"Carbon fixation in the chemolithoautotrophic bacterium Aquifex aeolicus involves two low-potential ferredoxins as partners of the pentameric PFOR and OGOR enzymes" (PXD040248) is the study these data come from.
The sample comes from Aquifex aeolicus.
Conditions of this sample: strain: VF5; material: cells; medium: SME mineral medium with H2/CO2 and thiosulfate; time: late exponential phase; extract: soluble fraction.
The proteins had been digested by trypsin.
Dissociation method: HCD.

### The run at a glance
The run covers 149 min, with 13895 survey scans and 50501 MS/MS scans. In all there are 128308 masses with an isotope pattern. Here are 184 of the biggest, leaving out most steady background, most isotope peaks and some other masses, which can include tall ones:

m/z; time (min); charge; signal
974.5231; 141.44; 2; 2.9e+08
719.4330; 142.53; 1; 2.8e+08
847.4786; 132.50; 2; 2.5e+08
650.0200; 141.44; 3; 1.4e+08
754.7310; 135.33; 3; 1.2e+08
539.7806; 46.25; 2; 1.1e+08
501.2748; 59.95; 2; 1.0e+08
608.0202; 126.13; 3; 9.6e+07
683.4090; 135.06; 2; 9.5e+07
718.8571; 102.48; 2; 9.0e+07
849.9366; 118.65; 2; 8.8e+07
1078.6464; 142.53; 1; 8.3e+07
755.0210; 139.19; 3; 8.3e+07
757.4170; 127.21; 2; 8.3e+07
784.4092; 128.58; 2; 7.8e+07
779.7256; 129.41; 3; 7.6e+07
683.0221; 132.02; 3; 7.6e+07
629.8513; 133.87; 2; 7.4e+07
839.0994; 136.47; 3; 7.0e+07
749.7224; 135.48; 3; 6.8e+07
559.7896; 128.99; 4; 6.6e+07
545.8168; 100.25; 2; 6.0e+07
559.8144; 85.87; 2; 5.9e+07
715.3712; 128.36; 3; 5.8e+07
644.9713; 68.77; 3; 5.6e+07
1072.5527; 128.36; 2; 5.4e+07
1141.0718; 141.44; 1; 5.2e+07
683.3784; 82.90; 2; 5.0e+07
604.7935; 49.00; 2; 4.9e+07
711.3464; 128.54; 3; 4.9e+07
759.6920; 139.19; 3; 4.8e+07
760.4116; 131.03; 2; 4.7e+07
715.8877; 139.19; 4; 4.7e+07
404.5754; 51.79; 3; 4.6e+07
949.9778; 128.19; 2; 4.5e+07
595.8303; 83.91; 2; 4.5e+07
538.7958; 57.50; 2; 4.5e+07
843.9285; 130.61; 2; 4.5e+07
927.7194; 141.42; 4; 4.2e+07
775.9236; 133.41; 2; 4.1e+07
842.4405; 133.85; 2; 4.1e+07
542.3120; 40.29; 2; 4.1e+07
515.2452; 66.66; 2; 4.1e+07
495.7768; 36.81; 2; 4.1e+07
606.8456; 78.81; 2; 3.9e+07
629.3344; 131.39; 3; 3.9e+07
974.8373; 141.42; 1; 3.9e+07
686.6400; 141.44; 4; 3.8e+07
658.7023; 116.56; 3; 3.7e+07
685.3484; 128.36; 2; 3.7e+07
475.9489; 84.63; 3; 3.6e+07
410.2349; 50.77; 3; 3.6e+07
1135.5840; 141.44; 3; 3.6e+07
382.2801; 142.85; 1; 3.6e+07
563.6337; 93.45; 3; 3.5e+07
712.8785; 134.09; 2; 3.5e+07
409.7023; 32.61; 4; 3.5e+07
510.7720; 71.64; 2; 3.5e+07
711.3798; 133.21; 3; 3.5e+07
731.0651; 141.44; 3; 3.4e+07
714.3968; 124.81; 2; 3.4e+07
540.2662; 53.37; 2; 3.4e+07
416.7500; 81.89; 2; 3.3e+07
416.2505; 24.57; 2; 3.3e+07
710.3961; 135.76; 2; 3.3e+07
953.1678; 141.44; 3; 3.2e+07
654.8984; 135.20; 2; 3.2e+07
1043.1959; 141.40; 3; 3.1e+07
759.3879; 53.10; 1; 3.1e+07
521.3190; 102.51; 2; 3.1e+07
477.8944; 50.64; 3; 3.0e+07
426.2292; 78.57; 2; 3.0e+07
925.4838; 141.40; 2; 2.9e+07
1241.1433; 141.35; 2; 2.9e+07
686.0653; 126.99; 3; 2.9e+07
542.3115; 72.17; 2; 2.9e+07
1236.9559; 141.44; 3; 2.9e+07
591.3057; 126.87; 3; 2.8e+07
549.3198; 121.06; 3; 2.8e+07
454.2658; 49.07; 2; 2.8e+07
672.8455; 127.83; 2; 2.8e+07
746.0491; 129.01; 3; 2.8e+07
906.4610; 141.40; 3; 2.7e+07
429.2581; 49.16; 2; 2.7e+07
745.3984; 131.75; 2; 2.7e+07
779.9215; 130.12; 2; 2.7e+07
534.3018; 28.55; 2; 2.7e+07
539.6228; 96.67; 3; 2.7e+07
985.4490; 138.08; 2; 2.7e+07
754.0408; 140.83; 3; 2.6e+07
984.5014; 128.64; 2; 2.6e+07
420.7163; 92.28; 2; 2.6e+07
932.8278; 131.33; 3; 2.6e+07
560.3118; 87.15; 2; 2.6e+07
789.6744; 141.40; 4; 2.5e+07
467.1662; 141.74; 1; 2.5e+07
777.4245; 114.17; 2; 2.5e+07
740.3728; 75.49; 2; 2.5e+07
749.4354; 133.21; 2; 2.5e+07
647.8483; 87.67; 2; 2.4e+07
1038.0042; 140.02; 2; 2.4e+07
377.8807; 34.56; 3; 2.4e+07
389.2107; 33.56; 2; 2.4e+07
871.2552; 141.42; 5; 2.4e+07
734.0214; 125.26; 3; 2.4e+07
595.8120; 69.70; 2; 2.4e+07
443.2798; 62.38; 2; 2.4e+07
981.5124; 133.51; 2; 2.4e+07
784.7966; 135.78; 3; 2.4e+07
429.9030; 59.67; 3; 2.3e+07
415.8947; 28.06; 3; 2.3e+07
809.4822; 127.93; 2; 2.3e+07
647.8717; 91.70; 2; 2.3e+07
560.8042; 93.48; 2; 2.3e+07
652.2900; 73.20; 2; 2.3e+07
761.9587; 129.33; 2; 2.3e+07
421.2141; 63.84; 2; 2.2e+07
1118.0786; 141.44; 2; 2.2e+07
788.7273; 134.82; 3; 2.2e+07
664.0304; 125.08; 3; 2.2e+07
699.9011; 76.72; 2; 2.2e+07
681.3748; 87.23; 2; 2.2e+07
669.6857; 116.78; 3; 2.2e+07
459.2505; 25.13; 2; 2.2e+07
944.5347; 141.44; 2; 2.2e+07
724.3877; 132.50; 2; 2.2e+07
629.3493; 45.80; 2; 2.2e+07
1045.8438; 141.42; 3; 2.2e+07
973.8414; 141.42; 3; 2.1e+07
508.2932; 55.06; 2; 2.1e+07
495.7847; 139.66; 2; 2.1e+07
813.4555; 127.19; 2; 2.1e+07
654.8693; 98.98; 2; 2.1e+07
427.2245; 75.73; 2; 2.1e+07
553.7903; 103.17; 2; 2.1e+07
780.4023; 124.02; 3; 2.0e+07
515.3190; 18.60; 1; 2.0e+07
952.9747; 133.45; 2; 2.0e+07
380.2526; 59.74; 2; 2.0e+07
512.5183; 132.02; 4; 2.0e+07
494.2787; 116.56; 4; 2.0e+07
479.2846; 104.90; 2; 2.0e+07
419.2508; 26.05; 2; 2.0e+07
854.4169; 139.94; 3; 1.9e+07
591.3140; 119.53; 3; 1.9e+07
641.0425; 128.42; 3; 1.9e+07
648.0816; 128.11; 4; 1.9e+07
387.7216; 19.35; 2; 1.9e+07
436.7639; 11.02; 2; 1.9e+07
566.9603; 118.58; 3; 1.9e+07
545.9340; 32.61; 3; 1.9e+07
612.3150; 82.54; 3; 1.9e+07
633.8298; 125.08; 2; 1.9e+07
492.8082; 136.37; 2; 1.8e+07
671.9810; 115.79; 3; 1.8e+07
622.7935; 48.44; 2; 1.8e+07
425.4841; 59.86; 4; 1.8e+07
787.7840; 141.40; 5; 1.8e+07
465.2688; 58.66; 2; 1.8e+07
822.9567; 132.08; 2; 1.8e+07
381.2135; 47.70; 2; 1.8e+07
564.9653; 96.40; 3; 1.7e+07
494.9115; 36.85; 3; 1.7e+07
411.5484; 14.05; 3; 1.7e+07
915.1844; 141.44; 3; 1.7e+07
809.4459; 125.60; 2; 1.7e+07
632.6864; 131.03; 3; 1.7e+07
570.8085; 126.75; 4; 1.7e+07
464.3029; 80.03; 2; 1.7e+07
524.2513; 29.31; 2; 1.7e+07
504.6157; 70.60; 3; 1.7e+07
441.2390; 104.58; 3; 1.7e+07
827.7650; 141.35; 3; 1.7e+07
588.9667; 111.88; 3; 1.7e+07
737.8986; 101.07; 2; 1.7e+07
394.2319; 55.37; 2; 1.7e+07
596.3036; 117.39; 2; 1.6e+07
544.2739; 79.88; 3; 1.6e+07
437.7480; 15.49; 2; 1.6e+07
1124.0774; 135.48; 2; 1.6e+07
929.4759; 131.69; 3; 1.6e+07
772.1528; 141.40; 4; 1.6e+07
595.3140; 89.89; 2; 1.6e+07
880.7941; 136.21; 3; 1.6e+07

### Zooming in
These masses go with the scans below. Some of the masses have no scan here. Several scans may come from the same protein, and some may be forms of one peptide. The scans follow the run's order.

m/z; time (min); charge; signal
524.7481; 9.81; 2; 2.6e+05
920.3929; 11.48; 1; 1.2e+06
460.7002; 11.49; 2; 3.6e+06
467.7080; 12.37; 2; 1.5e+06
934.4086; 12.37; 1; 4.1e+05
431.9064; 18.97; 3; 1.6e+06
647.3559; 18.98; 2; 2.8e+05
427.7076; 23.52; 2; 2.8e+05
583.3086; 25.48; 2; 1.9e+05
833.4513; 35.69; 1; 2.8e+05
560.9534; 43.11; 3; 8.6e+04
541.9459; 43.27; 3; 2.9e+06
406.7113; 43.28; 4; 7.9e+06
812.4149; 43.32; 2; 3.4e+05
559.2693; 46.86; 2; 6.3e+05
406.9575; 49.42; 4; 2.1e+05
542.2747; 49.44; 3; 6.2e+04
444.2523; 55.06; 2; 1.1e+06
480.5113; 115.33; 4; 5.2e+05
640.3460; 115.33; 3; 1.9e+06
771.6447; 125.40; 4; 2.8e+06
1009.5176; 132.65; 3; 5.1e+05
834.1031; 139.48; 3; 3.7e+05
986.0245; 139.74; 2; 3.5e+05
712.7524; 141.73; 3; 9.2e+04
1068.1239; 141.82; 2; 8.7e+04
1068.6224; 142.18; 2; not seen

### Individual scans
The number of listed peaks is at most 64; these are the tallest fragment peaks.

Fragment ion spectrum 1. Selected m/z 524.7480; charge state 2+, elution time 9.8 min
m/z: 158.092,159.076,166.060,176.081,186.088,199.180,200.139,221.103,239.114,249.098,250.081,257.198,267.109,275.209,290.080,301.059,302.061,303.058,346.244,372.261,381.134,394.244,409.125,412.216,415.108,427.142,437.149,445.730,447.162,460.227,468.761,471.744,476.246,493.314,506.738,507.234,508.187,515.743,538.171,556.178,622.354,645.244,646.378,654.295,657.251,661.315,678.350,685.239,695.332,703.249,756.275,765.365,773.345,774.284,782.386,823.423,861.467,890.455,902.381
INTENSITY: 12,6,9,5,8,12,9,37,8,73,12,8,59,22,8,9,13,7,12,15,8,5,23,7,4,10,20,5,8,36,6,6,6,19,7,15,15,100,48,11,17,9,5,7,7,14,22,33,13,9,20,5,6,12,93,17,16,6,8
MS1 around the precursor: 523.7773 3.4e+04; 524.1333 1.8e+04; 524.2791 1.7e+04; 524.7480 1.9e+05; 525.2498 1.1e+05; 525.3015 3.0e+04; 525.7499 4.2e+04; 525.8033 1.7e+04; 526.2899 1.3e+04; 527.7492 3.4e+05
Potential peptides: {"EHC(+57.02)EFAKK": "99%"}
From: citrate synthase (unknown stereospecificity) (gltA, O66541)
Peaks accounted for: y2 275.21 | y3 346.24 | y4 493.31 | y5 622.35 | y6 782.39 | y7^2+ 460.23 | b2 267.11 | b3 427.14 | b4 556.18 | b5 703.25 | b6 774.28 | b7 902.38 | y2-H2O 257.20 | y6-NH3 765.37 | b2-H2O 249.10 | b3-H2O 409.13 | b4-H2O 538.17 | b5-H2O 685.24 | b6-H2O 756.28 | a2 239.11 | p-H2O^2+ 515.74 | int(AK) 200.14 | int(C(+57.02)E) 290.08 | int(C(+57.02)EF) 437.15 | int(C(+57.02)EFA) 508.19

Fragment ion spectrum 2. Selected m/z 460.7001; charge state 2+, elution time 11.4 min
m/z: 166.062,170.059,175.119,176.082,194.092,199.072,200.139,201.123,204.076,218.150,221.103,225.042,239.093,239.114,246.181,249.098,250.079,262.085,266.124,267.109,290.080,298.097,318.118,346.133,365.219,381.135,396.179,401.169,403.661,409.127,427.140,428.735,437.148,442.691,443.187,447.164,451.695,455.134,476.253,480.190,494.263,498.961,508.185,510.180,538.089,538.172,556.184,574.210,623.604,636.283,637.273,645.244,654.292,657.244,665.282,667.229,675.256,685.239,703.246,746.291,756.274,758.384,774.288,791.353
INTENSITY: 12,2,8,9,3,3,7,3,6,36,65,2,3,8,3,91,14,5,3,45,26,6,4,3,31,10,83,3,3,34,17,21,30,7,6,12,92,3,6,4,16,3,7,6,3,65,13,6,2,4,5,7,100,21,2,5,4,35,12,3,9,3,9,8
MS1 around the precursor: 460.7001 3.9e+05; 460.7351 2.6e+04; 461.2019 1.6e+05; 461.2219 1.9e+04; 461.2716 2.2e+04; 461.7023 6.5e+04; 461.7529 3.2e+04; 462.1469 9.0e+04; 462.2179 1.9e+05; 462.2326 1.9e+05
Relative to scan 1, this peptide measures about 128.10 Da lighter. Shared peaks include that scan's b2, b3, b4, b5 and b6. Shifted by that mass, divided by the ion's charge: that scan's y3 to 218.15 (y2 here), y4 to 365.22 (y3 here), y5 to 494.26 (y4 here), y6 to 654.29 (y5 here), y7^2+ to 396.18 (y6^2+ here).
Potential peptides: {"EHC(+57.02)EFAK": "99%"}
From: citrate synthase (unknown stereospecificity) (gltA, O66541)
Peaks accounted for: y2 218.15 | y3 365.22 | y4 494.26 | y5 654.29 | y6 791.35 | y6^2+ 396.18 | b2 267.11 | b3 427.14 | b4 556.18 | b5 703.25 | b6 774.29 | y2-H2O 200.14 | y2-NH3 201.12 | y4-H2O 476.25 | y5-H2O 636.28 | b2-H2O 249.10 | b3-H2O 409.13 | b4-H2O 538.17 | b5-H2O 685.24 | b6-H2O 756.27 | a2 239.11 | a5 675.26 | a6 746.29 | p-H2O^2+ 451.70 | int(C(+57.02)E-CO) 262.09 | int(C(+57.02)E) 290.08 | int(HC(+57.02)) 298.10 | int(C(+57.02)EF) 437.15 | int(C(+57.02)EFA) 508.19 | int(HC(+57.02)EF) 574.21

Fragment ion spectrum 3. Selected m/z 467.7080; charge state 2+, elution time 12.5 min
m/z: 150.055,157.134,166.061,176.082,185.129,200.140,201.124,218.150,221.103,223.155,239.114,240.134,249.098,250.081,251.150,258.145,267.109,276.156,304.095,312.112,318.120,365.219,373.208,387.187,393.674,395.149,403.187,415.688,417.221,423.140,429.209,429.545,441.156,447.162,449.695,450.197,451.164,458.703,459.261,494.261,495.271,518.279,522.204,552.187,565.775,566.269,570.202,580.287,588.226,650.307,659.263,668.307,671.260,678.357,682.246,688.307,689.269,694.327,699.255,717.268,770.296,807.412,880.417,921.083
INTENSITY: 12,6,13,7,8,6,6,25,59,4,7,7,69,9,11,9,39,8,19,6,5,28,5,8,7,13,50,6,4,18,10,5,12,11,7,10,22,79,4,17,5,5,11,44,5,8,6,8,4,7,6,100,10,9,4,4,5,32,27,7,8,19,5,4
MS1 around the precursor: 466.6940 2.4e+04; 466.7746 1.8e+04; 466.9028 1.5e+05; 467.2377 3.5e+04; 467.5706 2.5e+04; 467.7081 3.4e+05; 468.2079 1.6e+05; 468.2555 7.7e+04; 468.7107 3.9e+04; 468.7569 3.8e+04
Relative to scan 2, this peptide measures about 14.02 Da heavier. Shared peaks include scan 2's b2, y2, y3 and y4. Shifted by that mass, divided by the ion's charge: that scan's b3 to 441.16, b4 to 570.20, b5 to 717.27, y5 to 668.31, y6^2+ to 403.19.
Potential peptides: {"EHC(+71.04)EFAK": "90%"}
From: citrate synthase (unknown stereospecificity) (gltA, O66541)
Peaks accounted for: y2 218.15 | y3 365.22 | y4 494.26 | y5 668.31 | y6^2+ 403.19 | b2 267.11 | b3 441.16 | b4 570.20 | b5 717.27 | y2-H2O 200.14 | y2-NH3 201.12 | b2-H2O 249.10 | b4-H2O 552.19 | b5-H2O 699.26 | b6-H2O 770.30 | a2 239.11 | a5 689.27 | p-H2O^2+ 458.70 | int(C(+71.04)E) 304.10 | int(HC(+71.04)) 312.11 | int(C(+71.04)EF) 451.16 | int(C(+71.04)EFA) 522.20 | int(HC(+71.04)EF) 588.23

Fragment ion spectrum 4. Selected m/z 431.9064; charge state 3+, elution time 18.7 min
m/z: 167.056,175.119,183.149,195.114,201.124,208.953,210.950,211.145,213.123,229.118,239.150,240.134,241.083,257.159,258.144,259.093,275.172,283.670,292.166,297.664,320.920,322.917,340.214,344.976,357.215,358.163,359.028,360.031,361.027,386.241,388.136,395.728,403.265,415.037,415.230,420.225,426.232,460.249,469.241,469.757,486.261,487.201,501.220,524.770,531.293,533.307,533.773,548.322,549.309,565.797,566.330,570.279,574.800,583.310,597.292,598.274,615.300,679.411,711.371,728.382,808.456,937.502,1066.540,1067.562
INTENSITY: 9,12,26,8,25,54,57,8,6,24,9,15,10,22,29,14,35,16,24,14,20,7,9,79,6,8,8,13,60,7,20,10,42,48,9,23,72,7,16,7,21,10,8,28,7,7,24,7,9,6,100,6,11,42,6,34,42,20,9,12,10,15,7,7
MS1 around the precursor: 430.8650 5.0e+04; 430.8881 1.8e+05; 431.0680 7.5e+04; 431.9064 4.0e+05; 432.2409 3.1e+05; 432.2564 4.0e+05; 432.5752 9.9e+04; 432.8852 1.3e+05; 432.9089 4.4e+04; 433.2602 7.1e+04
Potential peptides: {"KVEEEIYKQK": "99%"}
From: citrate synthase (unknown stereospecificity) (gltA, O66541)
Peaks accounted for: y2 275.17 | y3 403.27 | y4 566.33 | y4^2+ 283.67 | y5 679.41 | y5^2+ 340.21 | y6 808.46 | y7 937.50 | y8 1066.54 | y8^2+ 533.77 | y9^2+ 583.31 | b3 357.22 | b4 486.26 | b5 615.30 | b6 728.38 | y2-H2O 257.16 | y2-NH3 258.14 | y3-NH3 386.24 | y4-H2O 548.32 | y4-NH3 549.31 | y6-H2O^2+ 395.73 | y7-H2O^2+ 460.25 | y8-H2O^2+ 524.77 | y9-NH3^2+ 574.80 | b2-NH3 211.15 | b5-H2O 597.29 | b5-NH3 598.27 | b9-NH3^2+ 565.80 | p-NH3^3+ 426.23 | int(VE-CO) 201.12 | int(VE) 229.12 | int(EE-H2O) 241.08 | int(EE) 259.09 | int(YK) 292.17 | int(VEE) 358.16 | int(EEE) 388.14 | int(YKQ) 420.23 | int(VEEE) 487.20 | int(EEEI) 501.22 | int(IYKQ) 533.31

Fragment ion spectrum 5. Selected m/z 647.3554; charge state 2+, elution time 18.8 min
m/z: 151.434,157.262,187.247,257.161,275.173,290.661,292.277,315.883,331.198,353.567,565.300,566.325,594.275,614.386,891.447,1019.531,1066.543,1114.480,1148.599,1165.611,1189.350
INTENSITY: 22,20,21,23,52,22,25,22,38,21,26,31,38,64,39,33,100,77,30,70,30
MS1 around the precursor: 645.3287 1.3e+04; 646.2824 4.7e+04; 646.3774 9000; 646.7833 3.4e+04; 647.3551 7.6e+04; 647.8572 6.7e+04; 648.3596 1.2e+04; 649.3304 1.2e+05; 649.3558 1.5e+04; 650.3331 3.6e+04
The same neutral mass as scan 4, at another charge and at about the same time. Shared peaks include scan 4's y2, y4 and y8.
Potential peptides: {"KVEEEIYKQK": "99%"}
From: citrate synthase (unknown stereospecificity) (gltA, O66541)
Peaks accounted for: y2 275.17 | y4 566.33 | y8 1066.54 | y9 1165.61 | b7 891.45 | b8 1019.53 | y2-H2O 257.16 | y9-NH3 1148.60 | b9-H2O^2+ 565.30

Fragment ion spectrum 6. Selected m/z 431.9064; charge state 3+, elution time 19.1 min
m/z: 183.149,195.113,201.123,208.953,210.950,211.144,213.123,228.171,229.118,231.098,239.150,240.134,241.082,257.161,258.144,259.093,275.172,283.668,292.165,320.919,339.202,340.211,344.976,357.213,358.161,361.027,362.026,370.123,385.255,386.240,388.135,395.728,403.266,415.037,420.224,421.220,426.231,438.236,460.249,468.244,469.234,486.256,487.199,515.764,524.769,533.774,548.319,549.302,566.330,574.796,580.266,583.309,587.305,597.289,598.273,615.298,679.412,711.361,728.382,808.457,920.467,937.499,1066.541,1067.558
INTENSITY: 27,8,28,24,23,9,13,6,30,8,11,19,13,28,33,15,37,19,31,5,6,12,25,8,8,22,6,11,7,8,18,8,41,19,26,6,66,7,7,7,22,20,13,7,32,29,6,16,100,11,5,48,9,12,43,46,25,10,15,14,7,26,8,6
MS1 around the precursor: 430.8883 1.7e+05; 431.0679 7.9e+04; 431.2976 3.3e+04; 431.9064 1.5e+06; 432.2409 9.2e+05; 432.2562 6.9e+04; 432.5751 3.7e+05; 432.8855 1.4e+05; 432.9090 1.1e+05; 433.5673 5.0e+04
Same precursor as scan 4 and at about the same time. Shared peaks include scan 4's y4^2+, y5, y5^2+, y6, y7, y8, y8^2+ and y9^2+.
Potential peptides: {"KVEEEIYKQK": "99%"}
From: citrate synthase (unknown stereospecificity) (gltA, O66541)
Peaks accounted for: y2 275.17 | y3 403.27 | y4 566.33 | y4^2+ 283.67 | y5 679.41 | y5^2+ 340.21 | y6 808.46 | y7 937.50 | y8 1066.54 | y8^2+ 533.77 | y9^2+ 583.31 | b2 228.17 | b3 357.21 | b4 486.26 | b5 615.30 | b6 728.38 | y2-H2O 257.16 | y2-NH3 258.14 | y3-H2O 385.26 | y3-NH3 386.24 | y4-H2O 548.32 | y4-NH3 549.30 | y6-H2O^2+ 395.73 | y7-NH3 920.47 | y7-H2O^2+ 460.25 | y8-H2O^2+ 524.77 | y9-NH3^2+ 574.80 | b2-NH3 211.14 | b3-H2O 339.20 | b4-H2O 468.24 | b4-NH3 469.23 | b5-H2O 597.29 | b5-NH3 598.27 | b6-NH3 711.36 | a5 587.31 | p-NH3^3+ 426.23 | int(VE-CO) 201.12 | int(VE) 229.12 | int(EE-CO) 231.10 | int(EE-H2O) 241.08 | int(EE) 259.09 | int(YK) 292.17 | int(VEE) 358.16 | int(EEE-H2O) 370.12 | int(EEE) 388.14 | int(YKQ) 420.22

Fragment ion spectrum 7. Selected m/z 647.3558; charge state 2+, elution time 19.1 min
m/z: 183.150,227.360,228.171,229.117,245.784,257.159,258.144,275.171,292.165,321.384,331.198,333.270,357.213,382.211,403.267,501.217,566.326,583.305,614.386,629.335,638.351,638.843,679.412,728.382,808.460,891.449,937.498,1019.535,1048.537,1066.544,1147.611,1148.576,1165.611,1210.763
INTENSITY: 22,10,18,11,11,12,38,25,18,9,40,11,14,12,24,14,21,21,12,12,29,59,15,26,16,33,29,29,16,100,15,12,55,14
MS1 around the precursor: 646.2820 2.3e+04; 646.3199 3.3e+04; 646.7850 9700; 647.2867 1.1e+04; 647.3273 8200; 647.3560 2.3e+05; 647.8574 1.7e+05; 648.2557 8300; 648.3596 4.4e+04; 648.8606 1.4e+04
Same neutral mass as scan 4, in a different charge state and at about the same time. Recurring here: that scan's y2, y3, y4, y5, y6, y7, y8 and y9^2+.
Potential peptides: {"KVEEEIYKQK": "99%"}
From: citrate synthase (unknown stereospecificity) (gltA, O66541)
Peaks accounted for: y2 275.17 | y3 403.27 | y4 566.33 | y5 679.41 | y6 808.46 | y7 937.50 | y8 1066.54 | y9 1165.61 | y9^2+ 583.31 | b2 228.17 | b3 357.21 | b6 728.38 | b7 891.45 | b8 1019.54 | b9 1147.61 | y2-H2O 257.16 | y2-NH3 258.14 | y8-H2O 1048.54 | y9-NH3 1148.58 | p-H2O^2+ 638.35 | p-NH3^2+ 638.84 | int(VE) 229.12 | int(YK) 292.17 | int(EEEI) 501.22

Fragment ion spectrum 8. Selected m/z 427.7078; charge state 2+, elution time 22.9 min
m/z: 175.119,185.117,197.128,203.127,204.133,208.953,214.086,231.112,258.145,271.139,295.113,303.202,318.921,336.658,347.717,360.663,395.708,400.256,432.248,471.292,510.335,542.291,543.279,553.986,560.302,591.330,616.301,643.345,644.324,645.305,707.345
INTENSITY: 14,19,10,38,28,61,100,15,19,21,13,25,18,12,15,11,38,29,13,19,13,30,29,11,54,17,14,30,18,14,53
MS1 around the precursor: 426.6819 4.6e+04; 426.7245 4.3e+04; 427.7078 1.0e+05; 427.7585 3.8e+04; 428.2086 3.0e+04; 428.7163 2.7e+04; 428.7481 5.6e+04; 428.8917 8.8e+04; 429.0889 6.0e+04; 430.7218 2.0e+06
Potential peptides: {"FM(+15.99)QEGVK": "99%"}
From: citrate synthase (unknown stereospecificity) (gltA, O66541)
Peaks accounted for: y3 303.20 | y4 432.25 | y5 560.30 | y6 707.35 | b2 295.11 | y5-H2O 542.29 | y5-NH3 543.28 | y6-CH4SO 643.35 | b2-CH4SO 231.11 | p-CH4SO^2+ 395.71

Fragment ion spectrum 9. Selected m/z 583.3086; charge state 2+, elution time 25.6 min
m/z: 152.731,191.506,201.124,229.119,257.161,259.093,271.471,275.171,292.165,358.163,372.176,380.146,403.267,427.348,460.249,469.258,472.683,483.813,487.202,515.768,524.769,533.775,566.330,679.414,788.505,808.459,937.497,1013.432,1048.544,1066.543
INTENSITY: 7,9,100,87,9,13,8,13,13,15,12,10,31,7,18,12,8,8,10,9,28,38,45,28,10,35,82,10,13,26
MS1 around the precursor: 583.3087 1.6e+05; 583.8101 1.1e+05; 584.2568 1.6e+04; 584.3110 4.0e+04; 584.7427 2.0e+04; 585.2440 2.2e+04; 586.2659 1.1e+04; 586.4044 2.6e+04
Against scan 5, this peptide measures about 128.09 Da lighter. Recurring here: scan 5's y2, y4 and y8.
Potential peptides: {"VEEEIYKQK": "99%"}
From: citrate synthase (unknown stereospecificity) (gltA, O66541)
Peaks accounted for: y2 275.17 | y3 403.27 | y4 566.33 | y5 679.41 | y6 808.46 | y7 937.50 | y7^2+ 469.26 | y8 1066.54 | y8^2+ 533.78 | b2 229.12 | b3 358.16 | b4 487.20 | y2-H2O 257.16 | y7-H2O^2+ 460.25 | y8-H2O^2+ 524.77 | a2 201.12 | int(EE) 259.09 | int(YK) 292.17 | int(EEI) 372.18

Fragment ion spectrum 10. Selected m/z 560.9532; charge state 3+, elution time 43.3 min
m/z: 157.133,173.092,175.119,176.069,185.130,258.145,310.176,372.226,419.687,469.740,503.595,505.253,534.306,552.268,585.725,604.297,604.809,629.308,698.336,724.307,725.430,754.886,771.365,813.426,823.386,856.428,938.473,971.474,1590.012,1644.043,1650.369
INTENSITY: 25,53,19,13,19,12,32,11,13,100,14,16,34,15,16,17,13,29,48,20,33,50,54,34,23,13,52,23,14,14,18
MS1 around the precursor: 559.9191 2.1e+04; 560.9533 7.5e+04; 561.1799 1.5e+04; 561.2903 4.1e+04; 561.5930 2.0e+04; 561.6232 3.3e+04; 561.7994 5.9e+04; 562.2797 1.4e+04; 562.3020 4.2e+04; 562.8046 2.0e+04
Potential peptides: {"TAISTHVNH(+57.02)EPYVR": "20%", "TAISTHVNHE(+57.02)PYVR": "15%", "other": "65%"}
The fragments leave the site open.
From: citrate synthase (unknown stereospecificity) (gltA, O66541), if the peptide is right
Peaks accounted for, assuming the first: y1 175.12 | y4 534.31 | y7 971.47 | y9^2+ 604.30 | y11^2+ 698.34 | y12^2+ 754.89 | y12^3+ 503.60 | b2 173.09

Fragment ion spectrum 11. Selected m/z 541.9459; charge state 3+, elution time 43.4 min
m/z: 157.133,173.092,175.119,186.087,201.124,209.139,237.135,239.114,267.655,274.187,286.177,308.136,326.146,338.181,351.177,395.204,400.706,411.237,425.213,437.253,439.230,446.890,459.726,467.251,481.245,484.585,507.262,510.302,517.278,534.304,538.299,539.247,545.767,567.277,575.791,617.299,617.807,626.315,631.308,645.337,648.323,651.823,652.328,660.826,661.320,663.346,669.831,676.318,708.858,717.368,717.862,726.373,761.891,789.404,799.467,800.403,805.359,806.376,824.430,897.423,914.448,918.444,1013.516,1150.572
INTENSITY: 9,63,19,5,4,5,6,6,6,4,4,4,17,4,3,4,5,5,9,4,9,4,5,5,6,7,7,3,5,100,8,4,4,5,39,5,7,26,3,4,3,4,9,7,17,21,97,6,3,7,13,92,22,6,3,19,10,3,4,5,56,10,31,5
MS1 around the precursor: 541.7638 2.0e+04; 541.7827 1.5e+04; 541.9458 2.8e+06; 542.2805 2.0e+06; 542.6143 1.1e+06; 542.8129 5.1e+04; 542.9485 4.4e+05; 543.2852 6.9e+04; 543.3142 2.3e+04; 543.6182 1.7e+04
Potential peptides: {"TAISTHVNHEPYVR": "99%"}
From: citrate synthase (unknown stereospecificity) (gltA, O66541)
Peaks accounted for: y1 175.12 | y2 274.19 | y3 437.25 | y4 534.30 | y4^2+ 267.66 | y5 663.35 | y6 800.40 | y6^2+ 400.71 | y7 914.45 | y8 1013.52 | y8^2+ 507.26 | y9 1150.57 | y9^2+ 575.79 | y10^2+ 626.32 | y11^2+ 669.83 | y11^3+ 446.89 | y12^2+ 726.37 | y12^3+ 484.59 | y13^2+ 761.89 | b2 173.09 | b3 286.18 | b8 824.43 | b9^2+ 481.25 | b10^2+ 545.77 | y4-NH3 517.28 | y5-H2O 645.34 | y7-NH3 897.42 | y9-NH3^2+ 567.28 | y10-NH3^2+ 617.81 | y11-H2O^2+ 660.83 | y11-NH3^2+ 661.32 | y12-H2O^2+ 717.37 | y12-NH3^2+ 717.86 | int(IS) 201.12 | int(HV-CO) 209.14 | int(HV) 237.14 | int(TH) 239.11 | int(STH-H2O) 308.14 | int(STH) 326.15 | int(THV) 338.18 | int(HVN) 351.18 | int(STHV) 425.21 | int(ISTH) 439.23

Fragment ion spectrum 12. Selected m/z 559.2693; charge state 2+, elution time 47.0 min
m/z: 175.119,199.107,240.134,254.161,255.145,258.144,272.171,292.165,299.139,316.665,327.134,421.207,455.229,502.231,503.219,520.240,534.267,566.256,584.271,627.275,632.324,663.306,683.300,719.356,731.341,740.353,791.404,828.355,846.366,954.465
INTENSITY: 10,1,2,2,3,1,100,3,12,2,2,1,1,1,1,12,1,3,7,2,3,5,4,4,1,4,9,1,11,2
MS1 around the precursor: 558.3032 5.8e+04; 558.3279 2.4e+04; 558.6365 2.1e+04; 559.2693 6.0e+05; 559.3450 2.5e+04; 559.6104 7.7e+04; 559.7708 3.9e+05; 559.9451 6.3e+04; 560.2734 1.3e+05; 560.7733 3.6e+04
Potential peptides: {"YYKEFDPR": "99%"}
From: citrate synthase (unknown stereospecificity) (gltA, O66541)
Peaks accounted for: y1 175.12 | y2 272.17 | y4 534.27 | y5 663.31 | y6 791.40 | y7 954.47 | b2 327.13 | b3 455.23 | b4 584.27 | b5 731.34 | b6 846.37 | y2-H2O 254.16 | y2-NH3 255.15 | b4-H2O 566.26 | b6-H2O 828.36 | a2 299.14 | int(KE-H2O) 240.13 | int(KE) 258.14 | int(YK) 292.17 | int(YKE) 421.21 | int(KEFD) 520.24

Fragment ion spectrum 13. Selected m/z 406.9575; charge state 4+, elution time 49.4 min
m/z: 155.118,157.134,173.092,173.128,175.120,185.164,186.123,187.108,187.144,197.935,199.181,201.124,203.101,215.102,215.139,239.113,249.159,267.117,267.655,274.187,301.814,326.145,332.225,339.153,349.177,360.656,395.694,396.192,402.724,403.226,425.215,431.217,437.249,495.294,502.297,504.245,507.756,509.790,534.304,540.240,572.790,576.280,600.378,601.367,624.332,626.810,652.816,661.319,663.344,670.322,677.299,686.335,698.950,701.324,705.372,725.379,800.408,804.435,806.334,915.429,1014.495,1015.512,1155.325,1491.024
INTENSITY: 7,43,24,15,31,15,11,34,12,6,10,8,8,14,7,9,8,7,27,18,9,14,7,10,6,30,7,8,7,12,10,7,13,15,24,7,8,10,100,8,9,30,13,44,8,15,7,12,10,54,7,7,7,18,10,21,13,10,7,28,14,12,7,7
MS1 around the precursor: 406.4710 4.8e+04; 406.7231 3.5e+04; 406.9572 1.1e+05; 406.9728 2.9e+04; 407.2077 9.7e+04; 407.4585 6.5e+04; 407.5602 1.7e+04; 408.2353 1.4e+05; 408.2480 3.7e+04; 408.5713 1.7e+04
Against scan 11, the neutral mass is about 0.99 Da heavier. The peaks in common include scan 11's b2, y1, y2, y3, y4, y4^2+, y5 and y6. Shifted by that mass, divided by the ion's charge: scan 11's y7 to 915.43, y8 to 1014.50, y8^2+ to 507.76, y9^2+ to 576.28, y10^2+ to 626.81.
Potential peptides: {"TAISTHVN(+0.98)HEPYVR": "99%"}
From: citrate synthase (unknown stereospecificity) (gltA, O66541)
Peaks accounted for: y1 175.12 | y2 274.19 | y3 437.25 | y4 534.30 | y4^2+ 267.66 | y5 663.34 | y6 800.41 | y7 915.43 | y8 1014.50 | y8^2+ 507.76 | y9^2+ 576.28 | y10^2+ 626.81 | y11^2+ 670.32 | b2 173.09 | y11-H2O^2+ 661.32 | int(STH) 326.15 | int(STHV) 425.22

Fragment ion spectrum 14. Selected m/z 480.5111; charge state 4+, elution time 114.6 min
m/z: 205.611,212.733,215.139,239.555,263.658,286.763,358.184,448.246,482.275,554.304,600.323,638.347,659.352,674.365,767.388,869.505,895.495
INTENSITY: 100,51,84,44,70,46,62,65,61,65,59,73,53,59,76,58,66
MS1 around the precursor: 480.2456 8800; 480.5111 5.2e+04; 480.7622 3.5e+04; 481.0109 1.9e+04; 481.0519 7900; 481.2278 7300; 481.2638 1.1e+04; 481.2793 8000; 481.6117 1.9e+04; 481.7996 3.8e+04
Potential peptides: {"SNRPVEEIVKEYLSQK": "90%"}
From: citrate synthase (unknown stereospecificity) (gltA, O66541)
Peaks accounted for: y5 638.35 | y6 767.39 | y7 895.50 | y7^2+ 448.25 | b3 358.18 | b5 554.30 | y11-H2O^2+ 674.37 | int(RPVE) 482.28

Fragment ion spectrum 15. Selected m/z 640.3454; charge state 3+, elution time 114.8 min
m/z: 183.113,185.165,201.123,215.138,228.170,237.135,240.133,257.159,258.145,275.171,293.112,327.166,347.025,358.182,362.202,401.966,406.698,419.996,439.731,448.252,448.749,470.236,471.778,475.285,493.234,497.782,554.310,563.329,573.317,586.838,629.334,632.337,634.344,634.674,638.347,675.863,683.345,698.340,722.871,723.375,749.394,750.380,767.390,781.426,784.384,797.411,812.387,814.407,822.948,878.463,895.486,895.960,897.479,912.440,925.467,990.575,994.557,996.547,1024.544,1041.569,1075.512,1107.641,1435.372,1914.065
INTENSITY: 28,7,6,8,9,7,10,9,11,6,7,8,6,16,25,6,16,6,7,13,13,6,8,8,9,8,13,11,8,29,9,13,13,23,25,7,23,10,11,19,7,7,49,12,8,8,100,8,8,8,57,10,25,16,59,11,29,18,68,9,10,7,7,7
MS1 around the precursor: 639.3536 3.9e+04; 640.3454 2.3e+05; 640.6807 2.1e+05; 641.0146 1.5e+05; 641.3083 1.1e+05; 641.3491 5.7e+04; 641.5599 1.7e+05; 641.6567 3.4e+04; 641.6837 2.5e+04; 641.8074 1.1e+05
Same neutral mass as scan 14, in a different charge state and at about the same time. The peaks in common include that scan's b3, b5, y5, y6, y7 and y7^2+.
Potential peptides: {"SNRPVEEIVKEYLSQK": "99%"}
From: citrate synthase (unknown stereospecificity) (gltA, O66541)
Peaks accounted for: y2 275.17 | y3 362.20 | y4 475.29 | y5 638.35 | y6 767.39 | y7 895.49 | y7^2+ 448.25 | y8 994.56 | y8^2+ 497.78 | y9 1107.64 | y13^2+ 781.43 | y14^3+ 573.32 | b3 358.18 | b5 554.31 | b6 683.35 | b7 812.39 | b7^2+ 406.70 | b8 925.47 | b9 1024.54 | b12^2+ 722.87 | y2-H2O 257.16 | y2-NH3 258.15 | y7-NH3 878.46 | y7-NH3^2+ 439.73 | b11-H2O^2+ 632.34 | b14-NH3^2+ 814.41 | a8 897.48 | a9 996.55 | p-H2O^3+ 634.34 | p-NH3^3+ 634.67 | int(LS-H2O) 183.11 | int(LS) 201.12 | int(VK) 228.17 | int(EY) 293.11 | y7^2+ isotope 448.75
Probable second peptide in the scan: VHLGVGPTTEEGFYYDVEVEGHK, charge 4, m/z 641.31; its peaks: b2 237.14 | y4 470.24 | b6 563.33 | y6 698.34 | y7 797.41 | y8 912.44

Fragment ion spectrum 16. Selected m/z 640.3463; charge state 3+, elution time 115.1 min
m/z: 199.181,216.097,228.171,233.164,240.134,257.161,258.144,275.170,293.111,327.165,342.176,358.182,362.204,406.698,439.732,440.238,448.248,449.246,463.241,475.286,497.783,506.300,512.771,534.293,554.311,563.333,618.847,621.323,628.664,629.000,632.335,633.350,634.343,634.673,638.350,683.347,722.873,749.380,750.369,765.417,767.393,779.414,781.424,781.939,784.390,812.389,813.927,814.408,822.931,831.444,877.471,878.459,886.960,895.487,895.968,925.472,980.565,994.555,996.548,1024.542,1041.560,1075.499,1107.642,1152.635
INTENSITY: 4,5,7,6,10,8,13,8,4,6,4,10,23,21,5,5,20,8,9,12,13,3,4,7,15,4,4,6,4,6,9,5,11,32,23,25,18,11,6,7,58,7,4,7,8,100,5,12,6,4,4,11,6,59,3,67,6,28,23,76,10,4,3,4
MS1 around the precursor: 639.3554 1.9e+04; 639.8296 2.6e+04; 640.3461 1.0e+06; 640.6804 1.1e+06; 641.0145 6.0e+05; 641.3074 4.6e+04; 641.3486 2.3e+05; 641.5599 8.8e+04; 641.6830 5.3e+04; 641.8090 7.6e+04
Same neutral mass as scan 14, in a different charge state and at about the same time. Shared peaks include that scan's b3, y5, y6, y7 and y7^2+.
Potential peptides: {"SNRPVEEIVKEYLSQK": "99%"}
From: citrate synthase (unknown stereospecificity) (gltA, O66541)
Peaks accounted for: y2 275.17 | y3 362.20 | y4 475.29 | y5 638.35 | y6 767.39 | y7 895.49 | y7^2+ 448.25 | y8 994.56 | y8^2+ 497.78 | y9 1107.64 | y10^2+ 618.85 | y13^2+ 781.42 | b3 358.18 | b6 683.35 | b6^2+ 342.18 | b7 812.39 | b7^2+ 406.70 | b8 925.47 | b8^2+ 463.24 | b9 1024.54 | b9^2+ 512.77 | b10 1152.64 | b12^2+ 722.87 | b13^2+ 779.41 | b14^2+ 822.93 | b15^2+ 886.96 | y2-H2O 257.16 | y2-NH3 258.14 | y5-NH3 621.32 | y6-H2O 749.38 | y6-NH3 750.37 | y7-H2O 877.47 | y7-NH3 878.46 | y7-NH3^2+ 439.73 | b11-H2O^2+ 632.34 | b14-H2O^2+ 813.93 | a7 784.39 | a9 996.55 | p-H2O^3+ 634.34 | p-NH3^3+ 634.67 | int(SQ) 216.10 | int(VK) 228.17 | int(EY) 293.11 | int(KEYL) 534.29 | y7-NH3^2+ isotope 440.24

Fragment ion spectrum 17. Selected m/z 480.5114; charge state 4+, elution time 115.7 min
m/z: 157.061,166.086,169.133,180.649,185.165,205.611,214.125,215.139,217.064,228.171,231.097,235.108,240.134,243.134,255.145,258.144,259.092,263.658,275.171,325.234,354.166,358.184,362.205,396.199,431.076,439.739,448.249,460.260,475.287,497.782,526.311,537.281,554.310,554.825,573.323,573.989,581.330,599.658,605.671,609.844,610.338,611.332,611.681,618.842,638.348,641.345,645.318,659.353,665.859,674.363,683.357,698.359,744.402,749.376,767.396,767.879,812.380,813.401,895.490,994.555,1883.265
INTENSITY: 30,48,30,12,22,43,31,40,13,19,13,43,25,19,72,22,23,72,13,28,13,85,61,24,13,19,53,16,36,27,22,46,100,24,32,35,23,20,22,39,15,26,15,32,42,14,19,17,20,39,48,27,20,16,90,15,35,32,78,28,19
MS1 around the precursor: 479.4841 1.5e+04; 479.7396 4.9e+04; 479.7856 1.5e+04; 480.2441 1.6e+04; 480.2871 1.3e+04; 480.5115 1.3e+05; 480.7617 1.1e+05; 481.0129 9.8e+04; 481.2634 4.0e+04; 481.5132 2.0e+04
Same neutral mass as scan 16, at another charge. Recurring here: scan 16's y4, y5, y6, y7, y7^2+, y8, y8^2+ and y10^2+.
Potential peptides: {"SNRPVEEIVKEYLSQK": "99%"}
From: citrate synthase (unknown stereospecificity) (gltA, O66541)
Peaks accounted for: y2 275.17 | y3 362.21 | y4 475.29 | y5 638.35 | y6 767.40 | y7 895.49 | y7^2+ 448.25 | y8 994.56 | y8^2+ 497.78 | y10^2+ 618.84 | y14^3+ 573.32 | y15^3+ 611.33 | b3 358.18 | b5 554.31 | b6 683.36 | b7 812.38 | b11^2+ 641.35 | y2-NH3 258.14 | y6-H2O 749.38 | y7-NH3^2+ 439.74 | y10-H2O^2+ 609.84 | y10-NH3^2+ 610.34 | y11-H2O^2+ 674.36 | b5-NH3 537.28 | a5 526.31 | int(EI-CO) 215.14 | int(VK) 228.17 | int(EE-CO) 231.10 | int(EI) 243.13 | int(EE) 259.09

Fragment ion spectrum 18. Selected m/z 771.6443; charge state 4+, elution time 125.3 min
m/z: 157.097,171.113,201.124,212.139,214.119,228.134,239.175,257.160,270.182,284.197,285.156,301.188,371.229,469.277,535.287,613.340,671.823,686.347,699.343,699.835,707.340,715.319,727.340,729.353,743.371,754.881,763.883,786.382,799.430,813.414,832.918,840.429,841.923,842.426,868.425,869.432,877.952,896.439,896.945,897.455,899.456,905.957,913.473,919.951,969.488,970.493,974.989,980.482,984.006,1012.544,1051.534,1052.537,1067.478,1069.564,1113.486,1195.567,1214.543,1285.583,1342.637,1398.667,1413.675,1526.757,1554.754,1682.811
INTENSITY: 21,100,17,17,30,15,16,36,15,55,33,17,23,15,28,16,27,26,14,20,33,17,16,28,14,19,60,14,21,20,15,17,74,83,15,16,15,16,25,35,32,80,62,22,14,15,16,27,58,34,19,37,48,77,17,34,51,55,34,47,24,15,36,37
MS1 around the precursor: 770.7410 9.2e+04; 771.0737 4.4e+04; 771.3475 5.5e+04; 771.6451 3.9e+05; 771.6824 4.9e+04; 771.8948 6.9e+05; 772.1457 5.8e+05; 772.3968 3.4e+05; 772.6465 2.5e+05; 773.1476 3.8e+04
Potential peptides: unassigned

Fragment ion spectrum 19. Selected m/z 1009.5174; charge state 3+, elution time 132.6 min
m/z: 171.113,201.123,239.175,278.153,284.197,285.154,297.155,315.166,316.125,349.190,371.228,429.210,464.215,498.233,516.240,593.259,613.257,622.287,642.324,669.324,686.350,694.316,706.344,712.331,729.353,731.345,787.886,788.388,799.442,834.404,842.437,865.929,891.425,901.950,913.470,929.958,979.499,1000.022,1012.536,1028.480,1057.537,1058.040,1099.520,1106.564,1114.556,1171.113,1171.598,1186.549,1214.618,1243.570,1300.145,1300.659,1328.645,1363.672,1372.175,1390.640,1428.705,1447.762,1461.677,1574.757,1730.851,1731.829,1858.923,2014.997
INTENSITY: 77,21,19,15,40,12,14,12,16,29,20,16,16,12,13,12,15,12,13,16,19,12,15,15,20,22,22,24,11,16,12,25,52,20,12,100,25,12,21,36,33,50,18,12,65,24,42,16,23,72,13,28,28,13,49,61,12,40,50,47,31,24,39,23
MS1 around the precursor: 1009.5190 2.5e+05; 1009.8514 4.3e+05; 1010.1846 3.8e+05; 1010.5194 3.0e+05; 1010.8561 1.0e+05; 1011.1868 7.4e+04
Potential peptides: {"AVISGGNSLNVGVGAGVLAFGSAHGGALEDAMK": "99%"}
From: citrate synthase (unknown stereospecificity) (gltA, O66541)
Peaks accounted for: y2 278.15 | y3 349.19 | y4 464.22 | y5 593.26 | y6 706.34 | y8 834.40 | y9 891.43 | y10 1028.48 | y11 1099.52 | y12 1186.55 | y13 1243.57 | y13^2+ 622.29 | y14 1390.64 | y15 1461.68 | y15^2+ 731.35 | y16 1574.76 | y16^2+ 787.89 | y18 1730.85 | y18^2+ 865.93 | y20 1858.92 | y20^2+ 929.96 | y21^2+ 979.50 | y22 2015.00 | y23^2+ 1057.54 | y24^2+ 1114.56 | y26^2+ 1214.62 | y28^2+ 1300.15 | y30^2+ 1372.18 | y31^2+ 1428.71 | b2 171.11 | b3 284.20 | b4 371.23 | b8 686.35 | b10 913.47 | b11 1012.54 | y30-NH3^2+ 1363.67 | b8-NH3 669.32 | int(IS) 201.12 | int(GVGA) 285.15 | int(NSL-H2O) 297.16 | int(NSL) 315.17 | int(SGGN) 316.13 | int(NSLN) 429.21 | y16^2+ isotope 788.39 | y23^2+ isotope 1058.04

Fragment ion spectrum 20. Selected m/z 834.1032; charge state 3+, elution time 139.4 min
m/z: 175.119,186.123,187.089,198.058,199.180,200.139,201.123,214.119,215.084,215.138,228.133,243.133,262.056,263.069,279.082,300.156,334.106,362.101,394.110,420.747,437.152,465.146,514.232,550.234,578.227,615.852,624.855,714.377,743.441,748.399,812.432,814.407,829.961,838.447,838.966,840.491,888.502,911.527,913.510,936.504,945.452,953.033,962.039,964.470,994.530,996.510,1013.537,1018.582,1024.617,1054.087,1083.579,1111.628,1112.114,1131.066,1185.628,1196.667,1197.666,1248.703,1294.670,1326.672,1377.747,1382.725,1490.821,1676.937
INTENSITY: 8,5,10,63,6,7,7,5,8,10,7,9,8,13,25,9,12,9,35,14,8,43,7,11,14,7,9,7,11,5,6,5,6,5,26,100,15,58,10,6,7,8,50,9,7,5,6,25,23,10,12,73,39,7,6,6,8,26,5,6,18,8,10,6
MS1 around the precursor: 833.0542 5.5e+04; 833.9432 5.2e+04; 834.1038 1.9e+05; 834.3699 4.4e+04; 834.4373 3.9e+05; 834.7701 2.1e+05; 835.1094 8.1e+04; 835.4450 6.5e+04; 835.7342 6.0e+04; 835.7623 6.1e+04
Potential peptides: {"MM(+15.99)DAIFVSVIEHSIAPPSVIATR": "80%", "M(+15.99)MDAIFVSVIEHSIAPPSVIATR": "20%"}
The fragments leave the site open.
From: citrate synthase (unknown stereospecificity) (gltA, O66541)
Peaks accounted for, assuming the first: y1 175.12 | y7 743.44 | y8 840.49 | y8^2+ 420.75 | y9 911.53 | y10 1024.62 | y11 1111.63 | y12 1248.70 | y12^2+ 624.86 | y13 1377.75 | y14 1490.82 | y16 1676.94 | y16^2+ 838.97 | y17^2+ 888.50 | y18^2+ 962.04 | y19^2+ 1018.58 | y20^2+ 1054.09 | b2 279.08 | b3 394.11 | b4 465.15 | b5 578.23 | y12-H2O^2+ 615.85 | y16-H2O^2+ 829.96 | y18-H2O^2+ 953.03 | b2-CH4SO 215.08 | b5-CH4SO 514.23 | a4 437.15 | a5 550.23 | int(SI) 201.12 | int(IE-CO) 215.14 | int(IE) 243.13 | int(M(+15.99)D) 263.07 | int(DAI) 300.16 | int(M(+15.99)DA) 334.11

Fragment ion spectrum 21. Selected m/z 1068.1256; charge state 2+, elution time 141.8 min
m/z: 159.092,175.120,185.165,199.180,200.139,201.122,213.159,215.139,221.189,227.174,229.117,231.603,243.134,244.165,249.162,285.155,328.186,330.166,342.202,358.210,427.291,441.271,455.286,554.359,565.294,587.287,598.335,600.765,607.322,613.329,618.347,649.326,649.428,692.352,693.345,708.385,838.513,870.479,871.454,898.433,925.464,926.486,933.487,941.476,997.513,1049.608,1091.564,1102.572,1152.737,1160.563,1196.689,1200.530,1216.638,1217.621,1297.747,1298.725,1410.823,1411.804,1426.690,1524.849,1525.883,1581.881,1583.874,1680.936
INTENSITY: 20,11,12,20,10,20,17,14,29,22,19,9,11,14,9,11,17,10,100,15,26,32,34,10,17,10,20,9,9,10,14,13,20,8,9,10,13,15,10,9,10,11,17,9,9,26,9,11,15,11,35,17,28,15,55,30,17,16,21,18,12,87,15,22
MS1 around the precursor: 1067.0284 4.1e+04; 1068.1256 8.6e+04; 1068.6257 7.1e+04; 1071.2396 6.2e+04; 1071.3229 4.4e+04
Potential peptides: {"LLDLVGNLTFSEAIYLLLK": "99%"}
From: citrate synthase (unknown stereospecificity) (gltA, O66541)
Peaks accounted for: y5 649.43 | y9 1049.61 | y10 1196.69 | y11 1297.75 | y12 1410.82 | y13 1524.85 | y14 1581.88 | y15 1680.94 | b2 227.17 | b3 342.20 | b4 455.29 | b5 554.36 | b8 838.51 | b7-NH3 708.39 | a2 199.18 | a4 427.29 | int(LV-CO) 185.17 | int(LD-CO) 201.12 | int(LV) 213.16 | int(LT) 215.14 | int(LD) 229.12 | int(GNL) 285.16 | int(DLV) 328.19 | int(LDLV) 441.27

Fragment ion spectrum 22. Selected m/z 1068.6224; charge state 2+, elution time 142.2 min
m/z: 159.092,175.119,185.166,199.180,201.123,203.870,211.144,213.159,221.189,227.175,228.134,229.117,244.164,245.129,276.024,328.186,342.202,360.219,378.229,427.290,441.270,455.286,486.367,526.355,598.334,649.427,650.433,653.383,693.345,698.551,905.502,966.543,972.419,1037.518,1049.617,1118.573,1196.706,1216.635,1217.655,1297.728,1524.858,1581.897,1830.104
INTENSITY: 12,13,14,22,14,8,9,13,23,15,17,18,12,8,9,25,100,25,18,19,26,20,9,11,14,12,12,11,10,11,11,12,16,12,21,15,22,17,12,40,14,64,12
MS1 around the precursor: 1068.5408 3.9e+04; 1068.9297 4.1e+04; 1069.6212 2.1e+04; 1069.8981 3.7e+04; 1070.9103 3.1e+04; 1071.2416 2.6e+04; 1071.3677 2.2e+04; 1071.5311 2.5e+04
Potential peptides: {"LLDLVGNLTFSEAIYLLLK via the M+1 peak": "99%"}
From: citrate synthase (unknown stereospecificity) (gltA, O66541)
Peaks accounted for: y4 486.37 | y5 649.43 | y9 1049.62 | y10 1196.71 | y11 1297.73 | y13 1524.86 | y14 1581.90 | b2 227.18 | b3 342.20 | b4 455.29 | a2 199.18 | a4 427.29 | int(LV-CO) 185.17 | int(LD-CO) 201.12 | int(LV) 213.16 | int(NL) 228.13 | int(LD) 229.12 | int(DLV) 328.19 | int(LDLV) 441.27 | y5 isotope 650.43

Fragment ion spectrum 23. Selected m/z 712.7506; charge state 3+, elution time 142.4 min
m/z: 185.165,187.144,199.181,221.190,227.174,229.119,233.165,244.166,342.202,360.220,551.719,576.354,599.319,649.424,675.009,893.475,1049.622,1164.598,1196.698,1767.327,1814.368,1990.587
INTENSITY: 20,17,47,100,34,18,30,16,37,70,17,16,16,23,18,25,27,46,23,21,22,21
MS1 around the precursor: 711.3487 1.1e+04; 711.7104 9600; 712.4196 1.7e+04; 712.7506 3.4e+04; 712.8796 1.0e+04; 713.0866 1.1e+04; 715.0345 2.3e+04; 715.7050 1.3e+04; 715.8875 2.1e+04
Potential peptides: {"LLDLVGNLTFSEAIYLLLK via the M+1 peak": "90%"}
From: citrate synthase (unknown stereospecificity) (gltA, O66541)
Peaks accounted for: y3^2+ 187.14 | y5 649.42 | y9 1049.62 | y10 1196.70 | b2 227.17 | b3 342.20 | a2 199.18

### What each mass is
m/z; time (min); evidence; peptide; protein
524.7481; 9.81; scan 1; EHC(+57.02)EFAKK; gltA
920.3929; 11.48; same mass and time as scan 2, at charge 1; EHC(+57.02)EFAK; gltA
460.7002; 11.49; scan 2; EHC(+57.02)EFAK; gltA
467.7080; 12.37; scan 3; EHC(+71.04)EFAK; gltA
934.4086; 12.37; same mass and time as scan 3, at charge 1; EHC(+71.04)EFAK; gltA
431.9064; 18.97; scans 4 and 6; KVEEEIYKQK; gltA
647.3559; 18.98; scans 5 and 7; KVEEEIYKQK; gltA
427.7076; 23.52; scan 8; FM(+15.99)QEGVK; gltA
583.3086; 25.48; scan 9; VEEEIYKQK; gltA
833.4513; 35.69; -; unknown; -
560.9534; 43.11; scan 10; TAISTHVNH(+57.02)EPYVR (only a guess); gltA, if the peptide is right
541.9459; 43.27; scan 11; TAISTHVNHEPYVR; gltA
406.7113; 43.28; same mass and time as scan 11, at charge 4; TAISTHVNHEPYVR; gltA
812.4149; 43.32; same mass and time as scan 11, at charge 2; TAISTHVNHEPYVR; gltA
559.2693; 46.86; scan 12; YYKEFDPR; gltA
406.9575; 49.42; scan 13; TAISTHVN(+0.98)HEPYVR; gltA
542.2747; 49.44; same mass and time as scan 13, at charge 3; TAISTHVN(+0.98)HEPYVR; gltA
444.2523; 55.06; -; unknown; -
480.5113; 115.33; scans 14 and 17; SNRPVEEIVKEYLSQK; gltA
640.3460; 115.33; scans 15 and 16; SNRPVEEIVKEYLSQK; gltA
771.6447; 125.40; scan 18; unknown; -
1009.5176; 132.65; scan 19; AVISGGNSLNVGVGAGVLAFGSAHGGALEDAMK; gltA
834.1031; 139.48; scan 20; MM(+15.99)DAIFVSVIEHSIAPPSVIATR (site uncertain); gltA
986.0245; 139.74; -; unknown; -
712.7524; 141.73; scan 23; LLDLVGNLTFSEAIYLLLK via the M+1 peak; gltA
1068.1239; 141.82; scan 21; LLDLVGNLTFSEAIYLLLK; gltA
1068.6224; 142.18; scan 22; LLDLVGNLTFSEAIYLLLK via the M+1 peak; gltA

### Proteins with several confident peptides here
- Scans 1, 2, 3, 4, 5, 6, 7, 8, 9, 11, 12, 13, 14, 15, 16, 17, 19, 20, 21, 22 and 23: 11 peptides of citrate synthase (unknown stereospecificity) (gltA, O66541). These scans cover residues 8-21, 25-43, 54-132, 142-149 and 165-181 of its 259 residues. Scan 10 may belong here too.